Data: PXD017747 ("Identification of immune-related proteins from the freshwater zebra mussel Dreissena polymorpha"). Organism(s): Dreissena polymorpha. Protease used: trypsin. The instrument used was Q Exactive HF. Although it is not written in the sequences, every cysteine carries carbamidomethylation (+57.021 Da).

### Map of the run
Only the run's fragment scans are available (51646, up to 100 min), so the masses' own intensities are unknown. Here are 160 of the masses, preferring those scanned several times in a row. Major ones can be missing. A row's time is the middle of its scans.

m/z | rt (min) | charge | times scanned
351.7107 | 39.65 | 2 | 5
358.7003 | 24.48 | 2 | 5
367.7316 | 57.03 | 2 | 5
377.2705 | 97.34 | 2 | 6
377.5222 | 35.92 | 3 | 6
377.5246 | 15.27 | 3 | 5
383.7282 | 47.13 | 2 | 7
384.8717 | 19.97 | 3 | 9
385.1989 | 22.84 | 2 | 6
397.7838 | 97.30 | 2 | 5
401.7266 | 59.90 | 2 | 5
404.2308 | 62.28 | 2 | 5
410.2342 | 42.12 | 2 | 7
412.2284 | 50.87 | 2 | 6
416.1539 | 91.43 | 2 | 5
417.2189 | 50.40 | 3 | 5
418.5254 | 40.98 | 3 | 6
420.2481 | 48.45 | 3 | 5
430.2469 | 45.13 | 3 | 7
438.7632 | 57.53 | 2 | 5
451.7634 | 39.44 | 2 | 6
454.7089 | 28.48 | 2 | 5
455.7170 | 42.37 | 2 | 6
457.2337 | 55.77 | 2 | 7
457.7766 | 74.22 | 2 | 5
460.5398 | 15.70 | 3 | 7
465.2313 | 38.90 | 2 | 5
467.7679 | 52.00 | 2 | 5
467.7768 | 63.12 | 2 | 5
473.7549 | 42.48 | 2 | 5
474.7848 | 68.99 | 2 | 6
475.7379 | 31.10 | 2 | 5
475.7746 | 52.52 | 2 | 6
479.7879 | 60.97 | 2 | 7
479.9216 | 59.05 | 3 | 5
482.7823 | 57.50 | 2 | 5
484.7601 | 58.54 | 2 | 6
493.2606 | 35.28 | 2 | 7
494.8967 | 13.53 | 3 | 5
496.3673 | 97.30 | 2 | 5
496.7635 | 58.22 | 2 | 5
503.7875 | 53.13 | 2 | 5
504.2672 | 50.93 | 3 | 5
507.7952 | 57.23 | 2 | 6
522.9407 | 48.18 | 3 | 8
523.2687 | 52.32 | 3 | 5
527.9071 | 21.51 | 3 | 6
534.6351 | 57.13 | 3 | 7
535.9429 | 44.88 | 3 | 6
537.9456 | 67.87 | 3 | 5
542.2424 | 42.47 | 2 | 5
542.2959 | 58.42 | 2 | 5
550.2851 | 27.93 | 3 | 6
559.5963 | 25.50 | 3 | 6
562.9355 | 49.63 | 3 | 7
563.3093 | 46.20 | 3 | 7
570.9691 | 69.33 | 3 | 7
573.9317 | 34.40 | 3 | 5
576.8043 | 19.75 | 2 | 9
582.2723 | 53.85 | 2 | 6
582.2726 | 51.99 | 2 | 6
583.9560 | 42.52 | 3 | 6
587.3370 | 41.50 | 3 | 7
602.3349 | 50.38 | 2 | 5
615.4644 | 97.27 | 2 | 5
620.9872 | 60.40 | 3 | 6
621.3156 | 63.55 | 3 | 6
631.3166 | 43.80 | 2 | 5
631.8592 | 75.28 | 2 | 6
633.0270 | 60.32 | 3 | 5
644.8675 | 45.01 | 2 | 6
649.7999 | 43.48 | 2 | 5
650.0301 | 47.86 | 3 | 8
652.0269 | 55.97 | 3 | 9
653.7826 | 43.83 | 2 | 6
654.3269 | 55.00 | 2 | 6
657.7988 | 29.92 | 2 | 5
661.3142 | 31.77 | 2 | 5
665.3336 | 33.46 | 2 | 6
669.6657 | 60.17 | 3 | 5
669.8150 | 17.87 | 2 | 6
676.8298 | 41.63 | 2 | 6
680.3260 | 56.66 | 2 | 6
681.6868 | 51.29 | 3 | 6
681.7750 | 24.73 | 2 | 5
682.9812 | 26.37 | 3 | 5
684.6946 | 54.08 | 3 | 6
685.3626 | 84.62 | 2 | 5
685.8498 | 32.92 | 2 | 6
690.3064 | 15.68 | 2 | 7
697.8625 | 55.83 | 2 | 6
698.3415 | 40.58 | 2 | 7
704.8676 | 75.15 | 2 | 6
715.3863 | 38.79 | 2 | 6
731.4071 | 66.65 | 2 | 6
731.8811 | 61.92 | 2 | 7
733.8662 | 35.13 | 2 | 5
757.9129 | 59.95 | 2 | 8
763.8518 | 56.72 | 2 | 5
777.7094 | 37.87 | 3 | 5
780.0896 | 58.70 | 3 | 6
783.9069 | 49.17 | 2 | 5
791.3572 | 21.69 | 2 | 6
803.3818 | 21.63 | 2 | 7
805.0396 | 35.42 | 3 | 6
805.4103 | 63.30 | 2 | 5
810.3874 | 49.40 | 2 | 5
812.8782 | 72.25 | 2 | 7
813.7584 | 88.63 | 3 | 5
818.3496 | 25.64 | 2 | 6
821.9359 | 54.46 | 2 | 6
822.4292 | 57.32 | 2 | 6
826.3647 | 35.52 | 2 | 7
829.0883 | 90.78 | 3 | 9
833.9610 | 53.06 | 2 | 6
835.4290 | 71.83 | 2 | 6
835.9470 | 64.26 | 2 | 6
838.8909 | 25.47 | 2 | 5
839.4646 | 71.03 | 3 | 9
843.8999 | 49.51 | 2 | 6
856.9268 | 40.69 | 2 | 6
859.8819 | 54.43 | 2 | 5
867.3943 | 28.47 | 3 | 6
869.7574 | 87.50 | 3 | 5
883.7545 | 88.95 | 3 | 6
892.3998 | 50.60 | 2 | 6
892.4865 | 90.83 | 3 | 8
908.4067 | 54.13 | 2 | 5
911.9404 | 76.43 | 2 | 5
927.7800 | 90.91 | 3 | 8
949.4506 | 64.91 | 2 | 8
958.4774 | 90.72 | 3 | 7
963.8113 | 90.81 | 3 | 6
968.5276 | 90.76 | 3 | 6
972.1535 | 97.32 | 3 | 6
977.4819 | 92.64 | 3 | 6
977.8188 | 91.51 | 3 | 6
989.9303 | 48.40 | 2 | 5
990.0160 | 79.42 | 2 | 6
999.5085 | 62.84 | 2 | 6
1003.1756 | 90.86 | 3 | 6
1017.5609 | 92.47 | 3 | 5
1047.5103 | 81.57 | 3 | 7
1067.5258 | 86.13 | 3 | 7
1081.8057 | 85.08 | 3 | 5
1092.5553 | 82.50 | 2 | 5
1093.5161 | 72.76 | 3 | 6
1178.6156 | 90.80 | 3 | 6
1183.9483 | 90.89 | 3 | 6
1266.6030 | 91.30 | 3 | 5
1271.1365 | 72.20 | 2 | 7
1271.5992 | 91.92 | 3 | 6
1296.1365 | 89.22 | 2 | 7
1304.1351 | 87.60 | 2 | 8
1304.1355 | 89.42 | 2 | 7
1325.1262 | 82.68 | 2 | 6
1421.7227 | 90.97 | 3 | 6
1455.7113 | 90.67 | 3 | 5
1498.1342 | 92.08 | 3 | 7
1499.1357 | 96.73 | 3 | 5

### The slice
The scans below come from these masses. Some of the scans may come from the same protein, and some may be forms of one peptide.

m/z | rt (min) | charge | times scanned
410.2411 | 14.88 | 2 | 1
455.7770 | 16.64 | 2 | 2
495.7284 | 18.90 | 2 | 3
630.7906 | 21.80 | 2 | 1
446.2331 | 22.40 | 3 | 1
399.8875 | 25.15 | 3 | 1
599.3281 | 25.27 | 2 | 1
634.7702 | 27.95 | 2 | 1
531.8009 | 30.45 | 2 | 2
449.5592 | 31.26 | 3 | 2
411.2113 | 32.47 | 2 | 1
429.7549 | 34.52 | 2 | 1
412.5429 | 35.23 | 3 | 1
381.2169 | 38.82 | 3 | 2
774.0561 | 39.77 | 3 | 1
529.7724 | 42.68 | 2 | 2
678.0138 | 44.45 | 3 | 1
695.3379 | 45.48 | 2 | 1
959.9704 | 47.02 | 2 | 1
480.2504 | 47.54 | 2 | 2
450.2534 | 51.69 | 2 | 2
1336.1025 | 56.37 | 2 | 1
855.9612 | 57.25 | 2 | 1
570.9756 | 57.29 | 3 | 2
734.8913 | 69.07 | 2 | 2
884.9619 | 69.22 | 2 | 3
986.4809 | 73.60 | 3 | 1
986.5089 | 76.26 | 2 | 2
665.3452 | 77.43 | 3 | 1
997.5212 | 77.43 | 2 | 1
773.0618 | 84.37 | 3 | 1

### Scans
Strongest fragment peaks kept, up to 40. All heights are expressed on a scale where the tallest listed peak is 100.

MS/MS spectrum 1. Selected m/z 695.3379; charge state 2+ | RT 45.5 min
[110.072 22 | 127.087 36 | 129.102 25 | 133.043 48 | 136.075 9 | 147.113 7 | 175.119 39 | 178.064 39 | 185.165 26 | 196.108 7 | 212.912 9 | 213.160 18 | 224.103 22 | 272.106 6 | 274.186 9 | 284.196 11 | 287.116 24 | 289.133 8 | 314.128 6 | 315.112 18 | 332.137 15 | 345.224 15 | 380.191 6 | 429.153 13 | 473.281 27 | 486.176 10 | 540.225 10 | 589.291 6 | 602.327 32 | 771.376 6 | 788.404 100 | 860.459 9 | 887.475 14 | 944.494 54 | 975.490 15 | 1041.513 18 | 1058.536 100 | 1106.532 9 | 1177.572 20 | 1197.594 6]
Ion assignments:
788.404 → y6
1058.536 → y9
944.494 → y8
133.043 → a1
175.119 → y1
602.327 → y5
473.281 → y4
315.112 → b2-NH3
1041.513 → y9-NH3
332.137 → b2
345.224 → y3
887.475 → y7
429.153 → b3-NH3
486.176 → b4-NH3
274.186 → y2
771.376 → y6-NH3
314.128 → b2-H2O
Rank 1: CK(carb)NGVWEQAVR (confidence 0.85); alternatively (carb)-CKNGVWEQAVR (confidence 0.05)

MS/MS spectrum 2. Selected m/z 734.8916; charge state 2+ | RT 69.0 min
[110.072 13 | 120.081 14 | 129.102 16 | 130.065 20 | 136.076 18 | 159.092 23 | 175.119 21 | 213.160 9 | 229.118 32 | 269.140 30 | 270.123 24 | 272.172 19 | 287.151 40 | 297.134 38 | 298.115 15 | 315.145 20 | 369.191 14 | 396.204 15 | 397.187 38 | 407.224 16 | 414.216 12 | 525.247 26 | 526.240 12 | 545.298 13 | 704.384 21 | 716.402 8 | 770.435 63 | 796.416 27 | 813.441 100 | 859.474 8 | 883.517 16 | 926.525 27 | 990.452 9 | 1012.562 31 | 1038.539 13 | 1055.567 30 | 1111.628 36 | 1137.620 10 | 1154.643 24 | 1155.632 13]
Ion assignments:
813.441 → y6
287.151 → a2
297.134 → b2-H2O
397.187 → b3-NH3
229.118 → int(VE)
1055.567 → y8
796.416 → y6-NH3
926.525 → y7
525.247 → b4-H2O
1154.643 → y9
159.092 → imm. W
175.119 → y1
315.145 → b2
272.172 → y2
407.224 → y6++
396.204 → b3-H2O
298.115 → b2-NH3
1038.539 → y8-NH3
414.216 → b3
Rank 1: QWVEIPK(carb)CIPR (confidence 0.90)

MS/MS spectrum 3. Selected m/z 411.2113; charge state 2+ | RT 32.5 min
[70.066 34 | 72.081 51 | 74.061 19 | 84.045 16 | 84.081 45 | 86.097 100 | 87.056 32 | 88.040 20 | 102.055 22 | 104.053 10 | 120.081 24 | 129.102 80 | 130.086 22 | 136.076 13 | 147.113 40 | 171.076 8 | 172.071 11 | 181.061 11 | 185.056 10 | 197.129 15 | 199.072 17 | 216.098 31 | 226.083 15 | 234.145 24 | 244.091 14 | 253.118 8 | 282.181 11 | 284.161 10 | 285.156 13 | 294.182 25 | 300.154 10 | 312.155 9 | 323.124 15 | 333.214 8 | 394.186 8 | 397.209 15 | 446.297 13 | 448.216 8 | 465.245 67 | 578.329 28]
Ion assignments:
86.097 → imm. L/I
129.102 → y1-H2O
465.245 → y4
84.081 → imm. K-NH3
147.113 → y1
87.056 → a1
216.098 → a2
578.329 → y5
294.182 → y2
120.081 → imm. F
102.055 → imm. E
130.086 → y1-NH3
84.045 → imm. E-H2O
226.083 → b2-H2O
244.091 → b2
285.156 → int(LGN)
172.071 → int(GN)
300.154 → int(ELG)
448.216 → y4-NH3
Rank 1: NELGNFK (confidence 0.90)

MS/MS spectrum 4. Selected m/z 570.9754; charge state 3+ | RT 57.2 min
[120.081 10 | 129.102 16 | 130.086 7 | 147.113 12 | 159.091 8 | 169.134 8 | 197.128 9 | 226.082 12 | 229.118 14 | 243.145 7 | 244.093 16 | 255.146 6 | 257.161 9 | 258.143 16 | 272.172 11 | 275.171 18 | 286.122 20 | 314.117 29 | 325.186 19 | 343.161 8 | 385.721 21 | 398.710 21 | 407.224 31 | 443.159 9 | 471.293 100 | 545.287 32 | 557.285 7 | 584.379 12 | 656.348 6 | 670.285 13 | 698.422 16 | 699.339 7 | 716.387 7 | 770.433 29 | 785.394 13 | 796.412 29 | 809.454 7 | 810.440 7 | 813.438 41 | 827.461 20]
Compared with scan 2, this peptide measures about 242.14 Da heavier. Shared peaks include scan 2's y2, y6 and y6++. Moved by the same mass: that scan's b2 to 557.285 (b4 here), b3 to 656.348 (b5 here).
Ion assignments:
813.438 → y6
545.287 → y4
407.224 → y6++
796.412 → y6-NH3
398.710 → y6-NH3++
785.394 → b6
272.172 → y2
159.091 → imm. W
557.285 → b4
716.387 → y5
243.145 → b2
255.146 → y2-NH3
656.348 → b5
Rank 1: NKQWVEIPK(carb)CIPR (confidence 0.90)

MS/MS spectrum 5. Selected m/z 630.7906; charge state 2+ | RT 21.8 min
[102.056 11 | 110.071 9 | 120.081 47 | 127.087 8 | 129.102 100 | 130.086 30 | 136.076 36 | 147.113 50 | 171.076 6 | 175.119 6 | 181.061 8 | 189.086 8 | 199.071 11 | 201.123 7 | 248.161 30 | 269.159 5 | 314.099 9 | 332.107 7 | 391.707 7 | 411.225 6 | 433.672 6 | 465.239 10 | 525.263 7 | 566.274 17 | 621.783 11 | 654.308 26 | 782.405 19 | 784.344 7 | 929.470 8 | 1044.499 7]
Ion assignments:
129.102 → y1-H2O
147.113 → y1
120.081 → imm. F
136.076 → imm. Y
248.161 → y2
130.086 → y1-NH3
654.308 → y5
782.405 → y6
566.274 → y9++
102.056 → a1
199.071 → b2-H2O
621.783 → prec-H2O++
465.239 → y7++
314.099 → b3-H2O
189.086 → a2
929.470 → y7
391.707 → y6++
332.107 → b3
525.263 → y4
1044.499 → y8
411.225 → y3
Rank 1: ESDFKENYTK (confidence 0.99)

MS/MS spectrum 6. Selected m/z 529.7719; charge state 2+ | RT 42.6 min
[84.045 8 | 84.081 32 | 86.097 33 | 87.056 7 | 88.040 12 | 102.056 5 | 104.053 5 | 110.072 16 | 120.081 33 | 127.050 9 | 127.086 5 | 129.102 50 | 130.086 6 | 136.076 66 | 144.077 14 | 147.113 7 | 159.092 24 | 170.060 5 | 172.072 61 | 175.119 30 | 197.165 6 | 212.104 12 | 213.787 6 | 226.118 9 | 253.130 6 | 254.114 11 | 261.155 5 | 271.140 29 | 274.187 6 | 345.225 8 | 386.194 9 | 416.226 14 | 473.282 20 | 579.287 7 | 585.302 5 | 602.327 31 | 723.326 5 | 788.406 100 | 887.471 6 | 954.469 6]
Relative to scan 1, this peptide measures about 331.13 Da lighter. The peaks in common include that scan's y1, y2, y3, y4, y5, y6 and y7.
Ion assignments:
788.406 → y6
172.072 → b2
602.327 → y5
175.119 → y1
271.140 → b3
159.092 → imm. W
473.282 → y4
144.077 → a2
254.114 → b3-NH3
386.194 → y6-NH3++
84.045 → imm. E-H2O
345.225 → y3
87.056 → a1
887.471 → y7
274.187 → y2
253.130 → b3-H2O
585.302 → y5-NH3
102.056 → imm. E
Rank 1: NGVWEQAVR (confidence 0.99)

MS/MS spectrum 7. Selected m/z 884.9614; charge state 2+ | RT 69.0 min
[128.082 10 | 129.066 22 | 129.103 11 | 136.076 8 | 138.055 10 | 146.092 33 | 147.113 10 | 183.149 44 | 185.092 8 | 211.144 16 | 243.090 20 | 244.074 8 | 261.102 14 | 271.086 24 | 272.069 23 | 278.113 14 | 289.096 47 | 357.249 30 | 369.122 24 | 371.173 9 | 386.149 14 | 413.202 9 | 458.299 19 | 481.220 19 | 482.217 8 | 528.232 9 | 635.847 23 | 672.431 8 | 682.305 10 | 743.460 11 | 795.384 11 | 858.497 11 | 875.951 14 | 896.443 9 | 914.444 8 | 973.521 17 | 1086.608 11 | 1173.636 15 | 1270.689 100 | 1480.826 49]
Ion assignments:
1270.689 → y12
1480.826 → y14
289.096 → b2
183.149 → int(PL-CO)
357.249 → y3
369.122 → b3-NH3
271.086 → b2-H2O
635.847 → y12++
272.069 → b2-NH3
458.299 → y4
481.220 → b4-H2O
973.521 → y9
211.144 → int(PL)
1173.636 → y11
875.951 → prec-H2O++
261.102 → a2
386.149 → b3
129.103 → y1-H2O
858.497 → y8
1086.608 → y10
743.460 → y7
147.113 → y1
528.232 → int(PSIDD)
413.202 → int(PSID)
371.173 → int(CPL)
185.092 → int(PS)
672.431 → y6
Rank 1: QCPLPSIDDATITPIK (confidence 0.99)

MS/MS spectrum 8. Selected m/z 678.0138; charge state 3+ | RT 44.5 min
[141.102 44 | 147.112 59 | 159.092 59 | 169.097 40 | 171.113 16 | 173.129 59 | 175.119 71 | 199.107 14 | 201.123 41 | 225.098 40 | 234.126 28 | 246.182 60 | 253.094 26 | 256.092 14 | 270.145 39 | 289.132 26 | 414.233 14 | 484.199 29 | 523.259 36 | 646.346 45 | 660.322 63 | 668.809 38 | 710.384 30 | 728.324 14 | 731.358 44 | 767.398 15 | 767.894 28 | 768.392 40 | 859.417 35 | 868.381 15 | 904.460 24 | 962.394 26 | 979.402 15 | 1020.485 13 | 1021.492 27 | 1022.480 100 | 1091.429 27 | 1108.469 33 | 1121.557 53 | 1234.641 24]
Ion assignments:
1022.480 → y8
175.119 → y1
660.322 → y5
173.129 → int(TV-CO)
1121.557 → y9
731.358 → y6
141.102 → a2
201.123 → int(TV)
768.392 → y13++ M+1
169.097 → b2
270.145 → b3
523.259 → y4
859.417 → y7
710.384 → y12++
767.894 → y13++
1234.641 → y10
171.113 → int(PT-CO)
199.107 → int(PT)
414.233 → int(N(deam)GKL)
Rank 1: APTVEN(deam)GKLVYQAHFNSR (confidence 0.90)

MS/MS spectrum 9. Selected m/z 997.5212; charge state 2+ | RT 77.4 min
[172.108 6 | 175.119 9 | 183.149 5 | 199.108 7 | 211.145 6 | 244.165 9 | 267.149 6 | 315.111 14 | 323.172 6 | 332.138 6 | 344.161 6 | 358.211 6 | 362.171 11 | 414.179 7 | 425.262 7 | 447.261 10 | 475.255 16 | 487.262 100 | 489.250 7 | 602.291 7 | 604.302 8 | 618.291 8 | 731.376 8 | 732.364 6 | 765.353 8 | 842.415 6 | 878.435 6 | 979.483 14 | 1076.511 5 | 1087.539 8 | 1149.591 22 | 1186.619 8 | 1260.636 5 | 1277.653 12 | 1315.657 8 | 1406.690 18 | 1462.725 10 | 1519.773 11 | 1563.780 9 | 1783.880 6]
Ion assignments:
487.262 → y4
1149.591 → y10
1406.690 → y12
475.255 → b4
979.483 → y8
1277.653 → y11
362.171 → int(PTY)
1519.773 → y13
447.261 → a4
175.119 → y1
765.353 → y6
602.291 → y5
199.108 → int(PT)
878.435 → y7
344.161 → int(PTY-H2O)
1783.880 → y15
211.145 → b2
183.149 → a2
Rank 1: IPTYLEQGLTLYDPSQR (confidence 0.90)

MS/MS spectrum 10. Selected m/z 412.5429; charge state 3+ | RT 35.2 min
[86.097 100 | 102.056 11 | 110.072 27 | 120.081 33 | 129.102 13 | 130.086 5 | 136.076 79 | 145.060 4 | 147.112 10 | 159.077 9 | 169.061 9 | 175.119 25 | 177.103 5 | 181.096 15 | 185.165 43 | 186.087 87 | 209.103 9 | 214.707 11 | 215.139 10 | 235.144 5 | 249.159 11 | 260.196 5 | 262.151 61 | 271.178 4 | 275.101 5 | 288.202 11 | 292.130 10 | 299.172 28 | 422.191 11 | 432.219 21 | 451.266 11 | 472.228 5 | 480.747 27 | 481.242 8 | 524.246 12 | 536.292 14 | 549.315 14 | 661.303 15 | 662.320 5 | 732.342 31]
Ion assignments:
86.097 → imm. L/I
136.076 → imm. Y
262.151 → y2
185.165 → a2
120.081 → imm. F
732.342 → y6
110.072 → imm. H
175.119 → y1
661.303 → y5
524.246 → y4
422.191 → y7-NH3++
292.130 → int(YQ)
209.103 → int(AH)
Rank 1: LVYQAHFN(deam)SR (confidence 0.98)

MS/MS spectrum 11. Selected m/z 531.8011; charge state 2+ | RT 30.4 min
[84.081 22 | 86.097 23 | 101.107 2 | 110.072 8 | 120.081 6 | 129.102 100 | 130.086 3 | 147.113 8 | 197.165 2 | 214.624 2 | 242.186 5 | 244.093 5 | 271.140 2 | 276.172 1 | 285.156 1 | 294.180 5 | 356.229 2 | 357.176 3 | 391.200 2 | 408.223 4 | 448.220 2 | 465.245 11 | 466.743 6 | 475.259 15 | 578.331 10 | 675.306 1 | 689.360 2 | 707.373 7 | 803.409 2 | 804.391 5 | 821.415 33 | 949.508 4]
Compared with scan 3, the neutral mass is about 241.18 Da heavier. The peaks in common include that scan's y1, y2, y4 and y5.
Ion assignments:
129.102 → y1-H2O
821.415 → y7
86.097 → imm. L/I
84.081 → imm. K-NH3
475.259 → y8++
465.245 → y4
578.331 → y5
147.113 → y1
707.373 → y6
466.743 → y8-NH3++
120.081 → imm. F
294.180 → y2
244.093 → int(NE)
804.391 → y7-NH3
242.186 → b2
949.508 → y8
408.223 → y3
130.086 → y1-NH3
357.176 → int(NEL)
803.409 → y7-H2O
356.229 → b3
448.220 → y4-NH3
391.200 → y3-NH3
689.360 → y6-H2O
101.107 → imm. K
285.156 → int(LGN)
276.172 → y2-H2O
Rank 1: IKNELGNFK (confidence 0.99)

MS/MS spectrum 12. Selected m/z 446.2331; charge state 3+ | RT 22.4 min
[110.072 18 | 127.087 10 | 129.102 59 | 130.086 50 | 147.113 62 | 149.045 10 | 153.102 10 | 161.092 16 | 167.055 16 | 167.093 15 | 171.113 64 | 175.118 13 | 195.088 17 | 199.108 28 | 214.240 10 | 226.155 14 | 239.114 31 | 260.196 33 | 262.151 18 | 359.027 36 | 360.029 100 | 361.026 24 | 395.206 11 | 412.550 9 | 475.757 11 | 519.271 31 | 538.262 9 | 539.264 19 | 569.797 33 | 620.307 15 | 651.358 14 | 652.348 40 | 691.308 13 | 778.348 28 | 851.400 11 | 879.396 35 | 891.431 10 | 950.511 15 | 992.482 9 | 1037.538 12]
Ion assignments:
171.113 → a2
147.113 → y1
129.102 → y1-H2O
130.086 → y1-NH3
260.196 → y2
569.797 → y10++
519.271 → y9++
199.108 → b2
950.511 → y8
1037.538 → y9
475.757 → y8++
412.550 → y11+++
Rank 1: TPTSGANRYEIK (confidence 0.90)

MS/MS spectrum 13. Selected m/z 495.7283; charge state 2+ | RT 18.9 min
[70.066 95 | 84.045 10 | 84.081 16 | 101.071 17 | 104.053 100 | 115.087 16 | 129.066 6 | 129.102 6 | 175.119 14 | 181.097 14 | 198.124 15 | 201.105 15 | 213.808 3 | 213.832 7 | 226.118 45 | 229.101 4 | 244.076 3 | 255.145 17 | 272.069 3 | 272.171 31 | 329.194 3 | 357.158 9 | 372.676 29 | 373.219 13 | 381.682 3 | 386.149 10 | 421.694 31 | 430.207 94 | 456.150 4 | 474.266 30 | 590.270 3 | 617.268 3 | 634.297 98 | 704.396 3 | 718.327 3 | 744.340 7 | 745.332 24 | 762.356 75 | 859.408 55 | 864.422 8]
Ion assignments:
104.053 → imm. M
634.297 → y5
70.066 → imm. P
430.207 → y7++
762.356 → y6
859.408 → y7
226.118 → int(PQ)
421.694 → y7-NH3++
272.171 → y2
474.266 → y4
372.676 → y6-H2O++
745.332 → y6-NH3
101.071 → imm. Q
255.145 → y2-NH3
198.124 → int(PQ-CO)
201.105 → a2
175.119 → y1
373.219 → y3
386.149 → int(PQC)
84.045 → imm. Q-NH3
357.158 → b3
744.340 → y6-H2O
229.101 → b2
381.682 → y6++
617.268 → y5-NH3
Rank 1: MPQCTTPR (confidence 0.99)

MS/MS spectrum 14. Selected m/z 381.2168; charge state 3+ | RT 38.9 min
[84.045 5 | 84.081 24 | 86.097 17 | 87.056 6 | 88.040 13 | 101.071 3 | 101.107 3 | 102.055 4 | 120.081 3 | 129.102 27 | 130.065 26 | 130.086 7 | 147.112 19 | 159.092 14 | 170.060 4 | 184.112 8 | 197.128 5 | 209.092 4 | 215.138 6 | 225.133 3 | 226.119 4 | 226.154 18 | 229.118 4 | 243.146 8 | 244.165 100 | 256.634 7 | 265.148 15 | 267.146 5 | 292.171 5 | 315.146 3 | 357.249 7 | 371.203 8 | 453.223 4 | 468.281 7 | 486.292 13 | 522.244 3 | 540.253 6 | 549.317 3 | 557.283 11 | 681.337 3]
Against scan 4, the neutral mass is about 569.28 Da lighter. Recurring here: that scan's b2 and b4. Moved by the same mass: scan 4's y5 to 147.112 (y1 here), y6 to 244.165 (y2 here).
Ion assignments:
244.165 → y2
129.102 → y1-H2O
84.081 → imm. K-NH3
147.112 → y1
226.154 → y2-H2O
86.097 → imm. L/I
159.092 → imm. W
486.292 → y4
557.283 → b4
371.203 → b3
243.146 → b2
357.249 → y3
468.281 → y4-H2O
130.086 → y1-NH3
87.056 → a1
540.253 → b4-NH3
84.045 → imm. E-H2O
226.119 → b2-NH3
102.055 → imm. E
229.118 → int(VE)
225.133 → b2-H2O
101.071 → imm. Q
101.107 → imm. K
315.146 → int(QW)
Rank 1: NKQWVEIPK (confidence 0.99)

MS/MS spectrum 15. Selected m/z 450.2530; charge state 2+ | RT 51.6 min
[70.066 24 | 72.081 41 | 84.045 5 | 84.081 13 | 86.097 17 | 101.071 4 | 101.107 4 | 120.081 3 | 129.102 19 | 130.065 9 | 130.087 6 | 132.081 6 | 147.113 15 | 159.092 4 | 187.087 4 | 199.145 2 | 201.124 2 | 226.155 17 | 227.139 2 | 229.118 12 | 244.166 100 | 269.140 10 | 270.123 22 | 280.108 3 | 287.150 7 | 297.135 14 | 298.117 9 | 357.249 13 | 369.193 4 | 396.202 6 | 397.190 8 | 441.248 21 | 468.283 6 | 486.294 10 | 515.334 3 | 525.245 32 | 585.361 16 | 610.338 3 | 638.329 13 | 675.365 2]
Compared with scan 14, this peptide measures about 242.14 Da lighter. Recurring here: that scan's y1, y2, y3 and y4.
Ion assignments:
244.166 → y2
72.081 → imm. V
525.245 → b4-H2O
70.066 → imm. P
441.248 → prec-H2O++
129.102 → y1-H2O
86.097 → imm. L/I
226.155 → y2-H2O
585.361 → y5
147.113 → y1
297.135 → b2-H2O
84.081 → imm. K-NH3
638.329 → b5-H2O
357.249 → y3
229.118 → int(VE)
486.294 → y4
298.117 → b2-NH3
397.190 → b3-NH3
287.150 → a2
396.202 → b3-H2O
468.283 → y4-H2O
130.087 → y1-NH3
84.045 → imm. E-H2O
101.071 → a1
159.092 → imm. W
101.107 → imm. K
201.124 → int(VE-CO)
227.139 → y2-NH3
Rank 1: QWVEIPK (confidence 0.99)

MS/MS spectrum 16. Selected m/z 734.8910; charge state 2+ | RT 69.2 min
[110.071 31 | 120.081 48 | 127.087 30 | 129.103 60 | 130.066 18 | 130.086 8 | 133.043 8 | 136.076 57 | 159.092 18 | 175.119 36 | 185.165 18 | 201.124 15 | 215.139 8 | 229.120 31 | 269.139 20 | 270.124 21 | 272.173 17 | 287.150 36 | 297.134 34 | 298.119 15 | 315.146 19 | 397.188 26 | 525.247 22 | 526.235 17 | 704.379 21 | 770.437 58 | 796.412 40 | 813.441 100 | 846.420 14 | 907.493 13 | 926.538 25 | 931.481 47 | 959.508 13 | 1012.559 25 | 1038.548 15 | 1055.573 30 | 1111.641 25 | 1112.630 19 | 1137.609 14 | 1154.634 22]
Same precursor as scan 2 and at about the same time. Shared peaks include scan 2's b2, y1, y2, y6, y7, y8 and y9.
Ion assignments:
813.441 → y6
796.412 → y6-NH3
175.119 → y1
287.150 → a2
297.134 → b2-H2O
229.120 → int(VE)
1055.573 → y8
397.188 → b3-NH3
926.538 → y7
525.247 → b4-H2O
1154.634 → y9
315.146 → b2
159.092 → imm. W
526.235 → b4-NH3
272.173 → y2
1038.548 → y8-NH3
298.119 → b2-NH3
201.124 → int(VE-CO)
1137.609 → y9-NH3
133.043 → imm. C(cam)
Rank 1: QWVEIPK(carb)CIPR (confidence 0.85)

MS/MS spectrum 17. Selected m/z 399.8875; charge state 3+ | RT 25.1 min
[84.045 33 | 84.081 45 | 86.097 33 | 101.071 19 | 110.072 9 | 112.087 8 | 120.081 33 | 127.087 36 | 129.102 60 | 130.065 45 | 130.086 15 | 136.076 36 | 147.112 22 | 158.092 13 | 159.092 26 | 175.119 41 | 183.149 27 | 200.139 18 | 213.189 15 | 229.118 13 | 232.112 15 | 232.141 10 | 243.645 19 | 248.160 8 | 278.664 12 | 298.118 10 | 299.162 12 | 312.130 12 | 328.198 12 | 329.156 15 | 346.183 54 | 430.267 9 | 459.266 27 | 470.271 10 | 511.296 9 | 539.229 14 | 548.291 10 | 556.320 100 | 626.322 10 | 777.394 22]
Ion assignments:
556.320 → y5
346.183 → y3
84.081 → imm. K-NH3
175.119 → y1
84.045 → imm. Q-NH3
86.097 → imm. L/I
459.266 → y4
159.092 → imm. W
101.071 → imm. Q
200.139 → b2
329.156 → y3-NH3
158.092 → y1-NH3
328.198 → b3
278.664 → y5++
232.141 → y2
112.087 → imm. R-NH3
Rank 1: AKQWQPINGR (confidence 0.99)

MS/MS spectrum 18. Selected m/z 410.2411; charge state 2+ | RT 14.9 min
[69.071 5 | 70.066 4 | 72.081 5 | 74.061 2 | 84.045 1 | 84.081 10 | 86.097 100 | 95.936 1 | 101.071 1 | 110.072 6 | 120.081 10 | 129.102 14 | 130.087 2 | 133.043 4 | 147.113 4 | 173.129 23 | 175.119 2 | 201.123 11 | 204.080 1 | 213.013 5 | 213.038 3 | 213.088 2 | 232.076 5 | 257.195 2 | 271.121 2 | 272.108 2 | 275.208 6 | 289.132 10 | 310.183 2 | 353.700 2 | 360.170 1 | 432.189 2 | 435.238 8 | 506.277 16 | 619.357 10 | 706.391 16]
Ion assignments:
86.097 → imm. L/I
173.129 → a2
506.277 → y4
706.391 → y6
129.102 → y1-H2O
201.123 → b2
289.132 → int(CK)
84.081 → imm. K-NH3
619.357 → y5
435.238 → y3
275.208 → y2
232.076 → int(AC)
147.113 → y1
133.043 → imm. C(cam)
130.087 → y1-NH3
353.700 → y6++
310.183 → y5++
432.189 → int(SIAC)
257.195 → y2-H2O
204.080 → int(AC-CO)
360.170 → int(ACK)
Rank 1: ISIACKK (confidence 0.99)

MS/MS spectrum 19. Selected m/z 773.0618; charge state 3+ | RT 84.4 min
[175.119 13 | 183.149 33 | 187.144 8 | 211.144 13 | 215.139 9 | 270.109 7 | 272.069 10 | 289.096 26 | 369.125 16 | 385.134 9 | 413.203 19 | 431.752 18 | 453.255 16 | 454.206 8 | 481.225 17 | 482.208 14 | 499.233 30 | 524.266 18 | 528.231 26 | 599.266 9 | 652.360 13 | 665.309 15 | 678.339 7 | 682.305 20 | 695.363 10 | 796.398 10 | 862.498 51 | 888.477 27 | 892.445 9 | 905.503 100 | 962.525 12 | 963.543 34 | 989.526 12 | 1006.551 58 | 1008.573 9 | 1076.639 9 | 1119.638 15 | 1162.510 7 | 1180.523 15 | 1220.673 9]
Relative to scan 7, the neutral mass is about 548.26 Da heavier. Recurring here: scan 7's b2. Shifted by that mass: scan 7's y1 to 695.363 (y5 here), y3 to 905.503 (y7 here), y4 to 1006.551 (y8 here), y6 to 1220.673 (y10 here).
Ion assignments:
905.503 → y7
1006.551 → y8
183.149 → int(PL-CO)
499.233 → b4
888.477 → y7-NH3
528.231 → int(PSIDD)
289.096 → b2
413.203 → int(PSID)
524.266 → y4
481.225 → b4-H2O
369.125 → b3-NH3
453.255 → y7++
1180.523 → b11-H2O
665.309 → b6-H2O
1119.638 → y9
482.208 → b4-NH3
211.144 → int(PL)
175.119 → y1
989.526 → y8-NH3
272.069 → b2-NH3
695.363 → y5
796.398 → b7
599.266 → int(PSIDDA)
1220.673 → y10
215.139 → int(TI)
187.144 → int(TI-CO)
678.339 → y5-NH3
Rank 1: QCPLPSIDDATITPIK(carb)AMFR (confidence 0.90)

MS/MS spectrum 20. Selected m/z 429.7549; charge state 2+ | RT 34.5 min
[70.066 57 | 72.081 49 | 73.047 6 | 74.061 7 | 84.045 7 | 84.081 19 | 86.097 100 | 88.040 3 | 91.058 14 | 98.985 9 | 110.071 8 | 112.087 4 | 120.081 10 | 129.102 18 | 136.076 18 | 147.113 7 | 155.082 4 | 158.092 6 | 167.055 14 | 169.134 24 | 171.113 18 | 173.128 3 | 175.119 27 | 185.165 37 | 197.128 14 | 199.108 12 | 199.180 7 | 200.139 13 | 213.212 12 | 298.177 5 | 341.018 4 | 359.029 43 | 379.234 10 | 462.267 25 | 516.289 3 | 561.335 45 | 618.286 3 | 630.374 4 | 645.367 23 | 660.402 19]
Ion assignments:
86.097 → imm. L/I
70.066 → imm. P
72.081 → imm. V
561.335 → y5
175.119 → y1
462.267 → y4
169.134 → int(PV-CO)
660.402 → y6
171.113 → a2
197.128 → int(PV)
199.108 → b2
379.234 → y7++
74.061 → a1
158.092 → y1-NH3
298.177 → b3
112.087 → imm. R-NH3
Rank 1: TPVVSSLR (confidence 0.99)

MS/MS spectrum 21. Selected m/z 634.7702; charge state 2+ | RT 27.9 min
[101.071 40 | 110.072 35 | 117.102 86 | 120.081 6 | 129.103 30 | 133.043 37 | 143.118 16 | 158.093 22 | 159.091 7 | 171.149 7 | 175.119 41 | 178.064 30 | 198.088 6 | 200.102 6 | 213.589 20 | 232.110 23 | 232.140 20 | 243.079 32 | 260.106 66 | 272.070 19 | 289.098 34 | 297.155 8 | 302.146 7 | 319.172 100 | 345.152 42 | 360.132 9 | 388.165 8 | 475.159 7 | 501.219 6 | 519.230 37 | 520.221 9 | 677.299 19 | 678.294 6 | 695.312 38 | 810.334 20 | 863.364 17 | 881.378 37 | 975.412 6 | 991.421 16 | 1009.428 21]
Ion assignments:
319.172 → y3
260.106 → b2
175.119 → y1
101.071 → imm. Q
695.312 → y6
133.043 → imm. C(cam)
519.230 → y4-H2O
881.378 → y8
289.098 → int(CQ)
232.110 → a2
158.093 → y1-NH3
1009.428 → y9
232.140 → y2
810.334 → y7
677.299 → y6-H2O
863.364 → y8-H2O
991.421 → y9-H2O
360.132 → int(CQA)
520.221 → y4-NH3
388.165 → b3
302.146 → y3-NH3
475.159 → int(CQAD)
159.091 → imm. W
200.102 → int(QA)
Rank 1: VCQADGTW(diox)SGR (confidence 0.85)

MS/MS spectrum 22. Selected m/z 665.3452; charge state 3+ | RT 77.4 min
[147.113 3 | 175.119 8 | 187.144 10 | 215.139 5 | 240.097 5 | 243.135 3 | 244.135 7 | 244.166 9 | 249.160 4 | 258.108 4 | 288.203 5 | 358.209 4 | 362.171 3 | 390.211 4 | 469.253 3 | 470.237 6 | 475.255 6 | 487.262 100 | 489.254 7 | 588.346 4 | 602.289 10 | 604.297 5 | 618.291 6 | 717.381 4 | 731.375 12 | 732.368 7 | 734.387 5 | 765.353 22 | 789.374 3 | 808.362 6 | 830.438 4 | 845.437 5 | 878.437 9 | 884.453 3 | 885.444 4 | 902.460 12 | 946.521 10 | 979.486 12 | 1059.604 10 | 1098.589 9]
Same neutral mass as scan 9, at another charge and at about the same time. Shared peaks include scan 9's b4, y1, y4, y5, y6, y7 and y8.
Ion assignments:
487.262 → y4
765.353 → y6
902.460 → b8
979.486 → y8
187.144 → int(LT-CO)
602.289 → y5
878.437 → y7
1098.589 → b10-H2O
175.119 → y1
244.135 → y4++
475.255 → b4
470.237 → y4-NH3
240.097 → int(EQ-H2O)
604.297 → int(PTYLE)
215.139 → int(LT)
845.437 → b7
717.381 → b6
390.211 → y3
258.108 → int(EQ)
885.444 → b8-NH3
884.453 → b8-H2O
243.135 → int(LE)
469.253 → y4-H2O
362.171 → int(PTY)
Rank 1: IPTYLEQGLTLYDPSQR (confidence 0.99)

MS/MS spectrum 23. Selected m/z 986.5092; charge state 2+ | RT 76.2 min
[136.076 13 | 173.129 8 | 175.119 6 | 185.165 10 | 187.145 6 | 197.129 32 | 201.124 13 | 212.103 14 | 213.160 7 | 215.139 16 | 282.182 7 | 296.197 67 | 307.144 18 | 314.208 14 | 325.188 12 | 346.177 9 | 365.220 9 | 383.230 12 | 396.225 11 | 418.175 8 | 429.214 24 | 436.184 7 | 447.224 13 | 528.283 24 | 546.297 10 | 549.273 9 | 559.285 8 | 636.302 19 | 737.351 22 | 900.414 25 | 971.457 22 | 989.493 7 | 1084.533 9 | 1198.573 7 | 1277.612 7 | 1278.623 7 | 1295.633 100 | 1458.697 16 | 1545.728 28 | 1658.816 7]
Ion assignments:
1295.633 → y11
296.197 → b3-H2O
197.129 → b2-H2O
1545.728 → y13
900.414 → y7
737.351 → y6
971.457 → y8
636.302 → y5
307.144 → y2
1458.697 → y12
215.139 → b2
314.208 → b3
212.103 → int(PN)
201.124 → int(TV)
136.076 → imm. Y
325.188 → int(PNL)
396.225 → int(PNLA)
185.165 → int(VI-CO)
1084.533 → y9
549.273 → y4
559.285 → int(PNLAY)
418.175 → y3-H2O
173.129 → int(TV-CO)
1278.623 → y11-H2O M+1
1198.573 → y10
1658.816 → y14
213.160 → int(VI)
436.184 → y3
1277.612 → y11-H2O
187.145 → a2
Rank 1: LTVISYPNLAYTSLECK (confidence 0.99)

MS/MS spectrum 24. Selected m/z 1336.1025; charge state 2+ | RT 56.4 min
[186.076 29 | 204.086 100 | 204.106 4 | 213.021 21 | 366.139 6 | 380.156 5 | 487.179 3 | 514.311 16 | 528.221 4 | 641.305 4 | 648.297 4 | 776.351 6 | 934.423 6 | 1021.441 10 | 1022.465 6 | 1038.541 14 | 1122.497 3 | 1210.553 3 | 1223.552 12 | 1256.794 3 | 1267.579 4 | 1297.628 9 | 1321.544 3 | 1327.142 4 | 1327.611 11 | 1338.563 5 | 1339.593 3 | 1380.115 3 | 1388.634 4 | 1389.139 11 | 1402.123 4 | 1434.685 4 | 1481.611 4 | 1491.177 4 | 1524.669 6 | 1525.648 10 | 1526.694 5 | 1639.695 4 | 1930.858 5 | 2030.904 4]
Ion assignments:
514.311 → y4
1038.541 → y8
1327.611 → prec-NH3++
1297.628 → y11
1434.685 → y12
641.305 → b5
1267.579 → y21++
2030.904 → y17
528.221 → b4
1210.553 → y20++
Rank 1: HNEFLTFTCSHSGDTFFEPNKR (confidence 0.90)

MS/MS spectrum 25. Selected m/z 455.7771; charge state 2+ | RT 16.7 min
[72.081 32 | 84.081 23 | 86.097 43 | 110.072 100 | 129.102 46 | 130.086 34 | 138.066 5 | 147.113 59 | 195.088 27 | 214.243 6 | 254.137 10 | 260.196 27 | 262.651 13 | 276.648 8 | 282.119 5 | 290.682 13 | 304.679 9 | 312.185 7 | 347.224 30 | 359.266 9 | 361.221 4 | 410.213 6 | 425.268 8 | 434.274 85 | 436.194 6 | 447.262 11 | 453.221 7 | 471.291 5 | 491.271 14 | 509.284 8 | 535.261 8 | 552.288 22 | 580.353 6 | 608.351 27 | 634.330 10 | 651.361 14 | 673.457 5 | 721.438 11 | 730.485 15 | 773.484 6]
Ion assignments:
110.072 → imm. H
147.113 → y1
129.102 → y1-H2O
86.097 → imm. L/I
130.086 → y1-NH3
72.081 → imm. V
260.196 → y2
195.088 → b2
84.081 → imm. K-NH3
552.288 → b5
651.361 → b6
447.262 → prec-NH3++
634.330 → b6-NH3
359.266 → y3
276.648 → b5++
535.261 → b5-NH3
453.221 → b4
773.484 → y7
436.194 → b4-NH3
282.119 → b3
Rank 1: HGSK(carb)VVIK (confidence 0.90)

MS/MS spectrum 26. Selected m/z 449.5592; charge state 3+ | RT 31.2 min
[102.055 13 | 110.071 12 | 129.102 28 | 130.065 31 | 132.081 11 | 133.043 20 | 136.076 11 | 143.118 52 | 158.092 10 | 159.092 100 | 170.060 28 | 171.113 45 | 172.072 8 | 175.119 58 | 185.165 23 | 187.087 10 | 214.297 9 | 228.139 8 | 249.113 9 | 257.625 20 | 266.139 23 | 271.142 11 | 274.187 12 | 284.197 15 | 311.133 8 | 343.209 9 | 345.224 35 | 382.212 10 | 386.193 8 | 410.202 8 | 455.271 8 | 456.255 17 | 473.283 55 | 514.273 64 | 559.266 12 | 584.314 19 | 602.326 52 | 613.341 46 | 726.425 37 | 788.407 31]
Relative to scan 1, this peptide measures about 43.01 Da lighter. Recurring here: that scan's y1, y2, y3, y4, y5 and y6.
Ion assignments:
159.092 → imm. W
175.119 → y1
473.283 → y4
143.118 → int(AV-CO)
602.326 → y5
171.113 → int(AV)
345.224 → y3
788.407 → y6
133.043 → a1
584.314 → y5-H2O
456.255 → y4-NH3
102.055 → imm. E
559.266 → b5
274.187 → y2
271.142 → int(NGV)
158.092 → y1-NH3
455.271 → y4-H2O
172.072 → int(NG)
386.193 → y6-NH3++
Rank 1: CKNGVWEQAVR (confidence 0.99)

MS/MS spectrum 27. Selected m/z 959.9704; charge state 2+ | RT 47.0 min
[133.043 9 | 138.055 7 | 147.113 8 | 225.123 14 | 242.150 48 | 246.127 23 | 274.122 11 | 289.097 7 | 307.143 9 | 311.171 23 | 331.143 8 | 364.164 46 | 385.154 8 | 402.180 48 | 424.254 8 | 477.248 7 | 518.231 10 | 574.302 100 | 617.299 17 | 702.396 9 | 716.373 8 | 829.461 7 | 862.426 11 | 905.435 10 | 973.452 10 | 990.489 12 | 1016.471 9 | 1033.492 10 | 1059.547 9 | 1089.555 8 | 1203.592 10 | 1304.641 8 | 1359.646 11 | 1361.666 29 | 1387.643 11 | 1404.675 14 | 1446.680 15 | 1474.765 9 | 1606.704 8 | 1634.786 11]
Ion assignments: none
Rank 1: no confident match

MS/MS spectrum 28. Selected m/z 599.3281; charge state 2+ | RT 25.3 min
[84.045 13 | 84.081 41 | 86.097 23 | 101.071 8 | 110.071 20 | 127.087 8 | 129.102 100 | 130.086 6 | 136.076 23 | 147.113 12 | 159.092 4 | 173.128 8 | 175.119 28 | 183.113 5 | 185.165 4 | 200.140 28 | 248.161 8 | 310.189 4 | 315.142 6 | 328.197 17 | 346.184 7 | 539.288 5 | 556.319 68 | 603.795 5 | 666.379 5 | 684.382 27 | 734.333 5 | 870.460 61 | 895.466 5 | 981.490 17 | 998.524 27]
The same neutral mass as scan 17, in a different charge state and at about the same time. Shared peaks include that scan's b2, b3, y1, y3 and y5.
Ion assignments:
556.319 → y5
870.460 → y7
84.081 → imm. K-NH3
175.119 → y1
200.140 → b2
684.382 → y6
998.524 → y8
86.097 → imm. L/I
328.197 → b3
981.490 → y8-NH3
84.045 → imm. Q-NH3
101.071 → imm. Q
346.184 → y3
183.113 → b2-NH3
539.288 → y5-NH3
310.189 → b3-H2O
159.092 → imm. W
Rank 1: AKQWQPINGR (confidence 0.99)

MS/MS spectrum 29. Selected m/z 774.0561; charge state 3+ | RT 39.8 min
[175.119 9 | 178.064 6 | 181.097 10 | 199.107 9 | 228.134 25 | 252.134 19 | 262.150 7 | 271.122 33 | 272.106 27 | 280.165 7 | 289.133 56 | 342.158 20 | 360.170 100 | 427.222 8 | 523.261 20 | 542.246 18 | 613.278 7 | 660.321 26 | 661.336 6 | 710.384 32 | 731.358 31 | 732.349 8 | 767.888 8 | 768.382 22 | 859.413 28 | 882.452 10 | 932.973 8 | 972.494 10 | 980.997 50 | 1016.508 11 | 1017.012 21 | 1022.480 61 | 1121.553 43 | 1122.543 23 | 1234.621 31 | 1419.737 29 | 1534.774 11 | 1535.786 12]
Compared with scan 8, this peptide measures about 288.13 Da heavier. The peaks in common include that scan's y5, y6, y7, y8, y9, y10, y12++ and y13++.
Ion assignments:
360.170 → b3
1022.480 → y8
289.133 → b2
980.997 → y17++
1121.553 → y9
271.122 → b2-H2O
710.384 → y12++
1234.621 → y10
731.358 → y6
1419.737 → y12
859.413 → y7
272.106 → b2-NH3
660.321 → y5
768.382 → prec-NH3+++
1017.012 → y18++ M+1
523.261 → y4
342.158 → b3-H2O
542.246 → int(PTVEN(deam))
1535.786 → y13 M+1
1534.774 → y13
1016.508 → y18++
972.494 → y17-NH3++
181.097 → int(PT-H2O)
199.107 → int(PT)
175.119 → y1
767.888 → y13++
427.222 → int(PTVE)
262.150 → y2
Rank 1: CKAPTVEN(deam)GKLVYQAHFNSR (confidence 0.98)

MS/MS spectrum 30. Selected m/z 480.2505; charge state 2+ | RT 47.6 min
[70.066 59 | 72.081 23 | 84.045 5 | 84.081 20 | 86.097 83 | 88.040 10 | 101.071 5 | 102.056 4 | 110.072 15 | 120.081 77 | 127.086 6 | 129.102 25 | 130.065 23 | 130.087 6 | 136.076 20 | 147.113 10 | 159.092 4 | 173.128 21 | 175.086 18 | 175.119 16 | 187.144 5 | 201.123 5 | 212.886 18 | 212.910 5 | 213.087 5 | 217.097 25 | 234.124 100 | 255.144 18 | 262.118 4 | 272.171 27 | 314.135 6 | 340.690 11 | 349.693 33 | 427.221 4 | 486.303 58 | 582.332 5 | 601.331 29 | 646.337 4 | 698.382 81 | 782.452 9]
Ion assignments:
234.124 → a2
86.097 → imm. L/I
698.382 → y6
120.081 → imm. F
70.066 → imm. P
486.303 → y4
349.693 → y6++
601.331 → y5
272.171 → y2
255.144 → y2-NH3
175.119 → y1
340.690 → y6-H2O++
88.040 → imm. D
314.135 → int(PDT)
213.087 → int(PD)
262.118 → b2
427.221 → int(PDTI)
Rank 1: NFPDTIPR (confidence 0.99)

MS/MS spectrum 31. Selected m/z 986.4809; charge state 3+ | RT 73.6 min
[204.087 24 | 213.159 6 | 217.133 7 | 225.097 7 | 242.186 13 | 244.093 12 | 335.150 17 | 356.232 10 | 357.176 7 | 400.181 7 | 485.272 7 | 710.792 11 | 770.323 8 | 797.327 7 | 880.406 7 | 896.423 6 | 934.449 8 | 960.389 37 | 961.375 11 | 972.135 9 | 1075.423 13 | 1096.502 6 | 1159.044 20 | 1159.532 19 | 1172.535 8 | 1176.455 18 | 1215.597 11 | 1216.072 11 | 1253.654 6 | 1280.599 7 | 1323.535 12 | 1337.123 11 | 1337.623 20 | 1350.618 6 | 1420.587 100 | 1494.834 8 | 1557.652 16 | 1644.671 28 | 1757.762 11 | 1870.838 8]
Ion assignments:
960.389 → y7
1176.455 → y9
335.150 → y2
242.186 → b2
1075.423 → y8
356.232 → b3
797.327 → y6
357.176 → int(NEL)
485.272 → b4
Rank 1: IKNELGNFKLISYPYTDYTTMECR at M+1 (confidence 0.90)

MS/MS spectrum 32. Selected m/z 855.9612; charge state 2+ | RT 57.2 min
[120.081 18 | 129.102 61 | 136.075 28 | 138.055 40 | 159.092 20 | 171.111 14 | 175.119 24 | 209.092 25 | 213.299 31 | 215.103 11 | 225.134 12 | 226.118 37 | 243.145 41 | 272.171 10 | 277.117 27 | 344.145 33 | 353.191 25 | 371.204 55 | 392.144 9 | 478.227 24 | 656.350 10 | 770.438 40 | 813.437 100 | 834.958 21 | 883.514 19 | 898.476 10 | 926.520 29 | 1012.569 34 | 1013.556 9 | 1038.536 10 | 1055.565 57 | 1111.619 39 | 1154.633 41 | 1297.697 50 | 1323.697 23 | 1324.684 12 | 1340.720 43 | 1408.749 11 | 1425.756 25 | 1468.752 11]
Same neutral mass as scan 4, at another charge and at about the same time. Shared peaks include scan 4's b2, b5, y2 and y6.
Ion assignments:
813.437 → y6
1055.565 → y8
371.204 → b3
1340.720 → y10
1154.633 → y9
243.145 → b2
226.118 → b2-NH3
926.520 → y7
353.191 → b3-H2O
175.119 → y1
1323.697 → y10-NH3
159.092 → imm. W
225.134 → b2-H2O
1038.536 → y8-NH3
272.171 → y2
898.476 → b7
656.350 → b5
Rank 1: NKQWVEIPK(carb)CIPR (confidence 0.85)

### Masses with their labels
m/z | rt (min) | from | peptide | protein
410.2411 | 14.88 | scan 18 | ISIACKK | Sushi, von Willebrand factor type A, EGF and pentraxin domain-containing protein 1 (A0A9D4J685)
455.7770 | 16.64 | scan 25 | HGSK(carb)VVIK | Sushi, von Willebrand factor type A, EGF and pentraxin domain-containing protein 1 (A0A9D4J685)
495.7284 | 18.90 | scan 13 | MPQCTTPR | Sushi, von Willebrand factor type A, EGF and pentraxin domain-containing protein 1 (A0A9D4J685)
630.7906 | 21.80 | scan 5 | ESDFKENYTK | Sushi, von Willebrand factor type A, EGF and pentraxin domain-containing protein 1 (A0A9D4J685)
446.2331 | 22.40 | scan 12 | TPTSGANRYEIK | Sushi, von Willebrand factor type A, EGF and pentraxin domain-containing protein 1 (A0A9D4J685)
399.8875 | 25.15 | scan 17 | AKQWQPINGR | Sushi, von Willebrand factor type A, EGF and pentraxin domain-containing protein 1 (A0A9D4J685)
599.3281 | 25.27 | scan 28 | AKQWQPINGR | Sushi, von Willebrand factor type A, EGF and pentraxin domain-containing protein 1 (A0A9D4J685)
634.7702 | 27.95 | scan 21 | VCQADGTW(diox)SGR | Sushi, von Willebrand factor type A, EGF and pentraxin domain-containing protein 1 (A0A9D4J685)
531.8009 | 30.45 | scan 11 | IKNELGNFK | Sushi, von Willebrand factor type A, EGF and pentraxin domain-containing protein 1 (A0A9D4J685)
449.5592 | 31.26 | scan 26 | CKNGVWEQAVR | Sushi, von Willebrand factor type A, EGF and pentraxin domain-containing protein 1 (A0A9D4J685)
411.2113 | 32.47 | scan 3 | NELGNFK | Sushi, von Willebrand factor type A, EGF and pentraxin domain-containing protein 1 (A0A9D4J685)
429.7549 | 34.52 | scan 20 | TPVVSSLR | Sushi, von Willebrand factor type A, EGF and pentraxin domain-containing protein 1 (A0A9D4J685)
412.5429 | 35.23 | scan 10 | LVYQAHFN(deam)SR | Sushi, von Willebrand factor type A, EGF and pentraxin domain-containing protein 1 (A0A9D4J685)
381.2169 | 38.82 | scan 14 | NKQWVEIPK | Sushi, von Willebrand factor type A, EGF and pentraxin domain-containing protein 1 (A0A9D4J685)
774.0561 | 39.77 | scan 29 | CKAPTVEN(deam)GKLVYQAHFNSR | Sushi, von Willebrand factor type A, EGF and pentraxin domain-containing protein 1 (A0A9D4J685)
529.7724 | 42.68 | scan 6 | NGVWEQAVR | Sushi, von Willebrand factor type A, EGF and pentraxin domain-containing protein 1 (A0A9D4J685)
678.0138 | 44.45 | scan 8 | APTVEN(deam)GKLVYQAHFNSR | Sushi, von Willebrand factor type A, EGF and pentraxin domain-containing protein 1 (A0A9D4J685)
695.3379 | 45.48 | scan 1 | CK(carb)NGVWEQAVR (site uncertain) | Sushi, von Willebrand factor type A, EGF and pentraxin domain-containing protein 1 (A0A9D4J685)
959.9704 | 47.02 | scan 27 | unknown | -
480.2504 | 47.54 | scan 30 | NFPDTIPR | Sushi, von Willebrand factor type A, EGF and pentraxin domain-containing protein 1 (A0A9D4J685)
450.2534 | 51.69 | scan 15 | QWVEIPK | Sushi, von Willebrand factor type A, EGF and pentraxin domain-containing protein 1 (A0A9D4J685)
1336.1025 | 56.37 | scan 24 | HNEFLTFTCSHSGDTFFEPNKR | Sushi, von Willebrand factor type A, EGF and pentraxin domain-containing protein 1 (A0A9D4J685)
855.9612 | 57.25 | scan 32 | NKQWVEIPK(carb)CIPR | Sushi, von Willebrand factor type A, EGF and pentraxin domain-containing protein 1 (A0A9D4J685)
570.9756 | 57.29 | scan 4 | NKQWVEIPK(carb)CIPR | Sushi, von Willebrand factor type A, EGF and pentraxin domain-containing protein 1 (A0A9D4J685)
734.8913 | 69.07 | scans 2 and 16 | QWVEIPK(carb)CIPR | Sushi, von Willebrand factor type A, EGF and pentraxin domain-containing protein 1 (A0A9D4J685)
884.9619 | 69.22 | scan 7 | QCPLPSIDDATITPIK | Sushi, von Willebrand factor type A, EGF and pentraxin domain-containing protein 1 (A0A9D4J685)
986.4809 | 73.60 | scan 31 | IKNELGNFKLISYPYTDYTTMECR at M+1 | Sushi, von Willebrand factor type A, EGF and pentraxin domain-containing protein 1 (A0A9D4J685)
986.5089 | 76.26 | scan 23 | LTVISYPNLAYTSLECK | Sushi, von Willebrand factor type A, EGF and pentraxin domain-containing protein 1 (A0A9D4J685)
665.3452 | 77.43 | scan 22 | IPTYLEQGLTLYDPSQR | Sushi, von Willebrand factor type A, EGF and pentraxin domain-containing protein 1 (A0A9D4J685)
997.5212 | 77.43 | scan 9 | IPTYLEQGLTLYDPSQR | Sushi, von Willebrand factor type A, EGF and pentraxin domain-containing protein 1 (A0A9D4J685)
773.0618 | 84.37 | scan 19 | QCPLPSIDDATITPIK(carb)AMFR | Sushi, von Willebrand factor type A, EGF and pentraxin domain-containing protein 1 (A0A9D4J685)

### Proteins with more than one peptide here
- Scans 1, 2, 3, 4, 5, 6, 7, 8, 9, 10, 11, 12, 13, 14, 15, 16, 17, 18, 19, 20, 21, 22, 23, 24, 25, 26, 28, 29, 30, 31 and 32: 26 peptides of Sushi, von Willebrand factor type A, EGF and pentraxin domain-containing protein 1 (DPMN_153624, A0A9D4J685). These scans cover residues 189-207, 251-263, 313-336, 340-349, 398-414, 464-471, 501-538, 559-565, 568-575, 701-711, 715-734 and 991-1041 of its 1313 residues.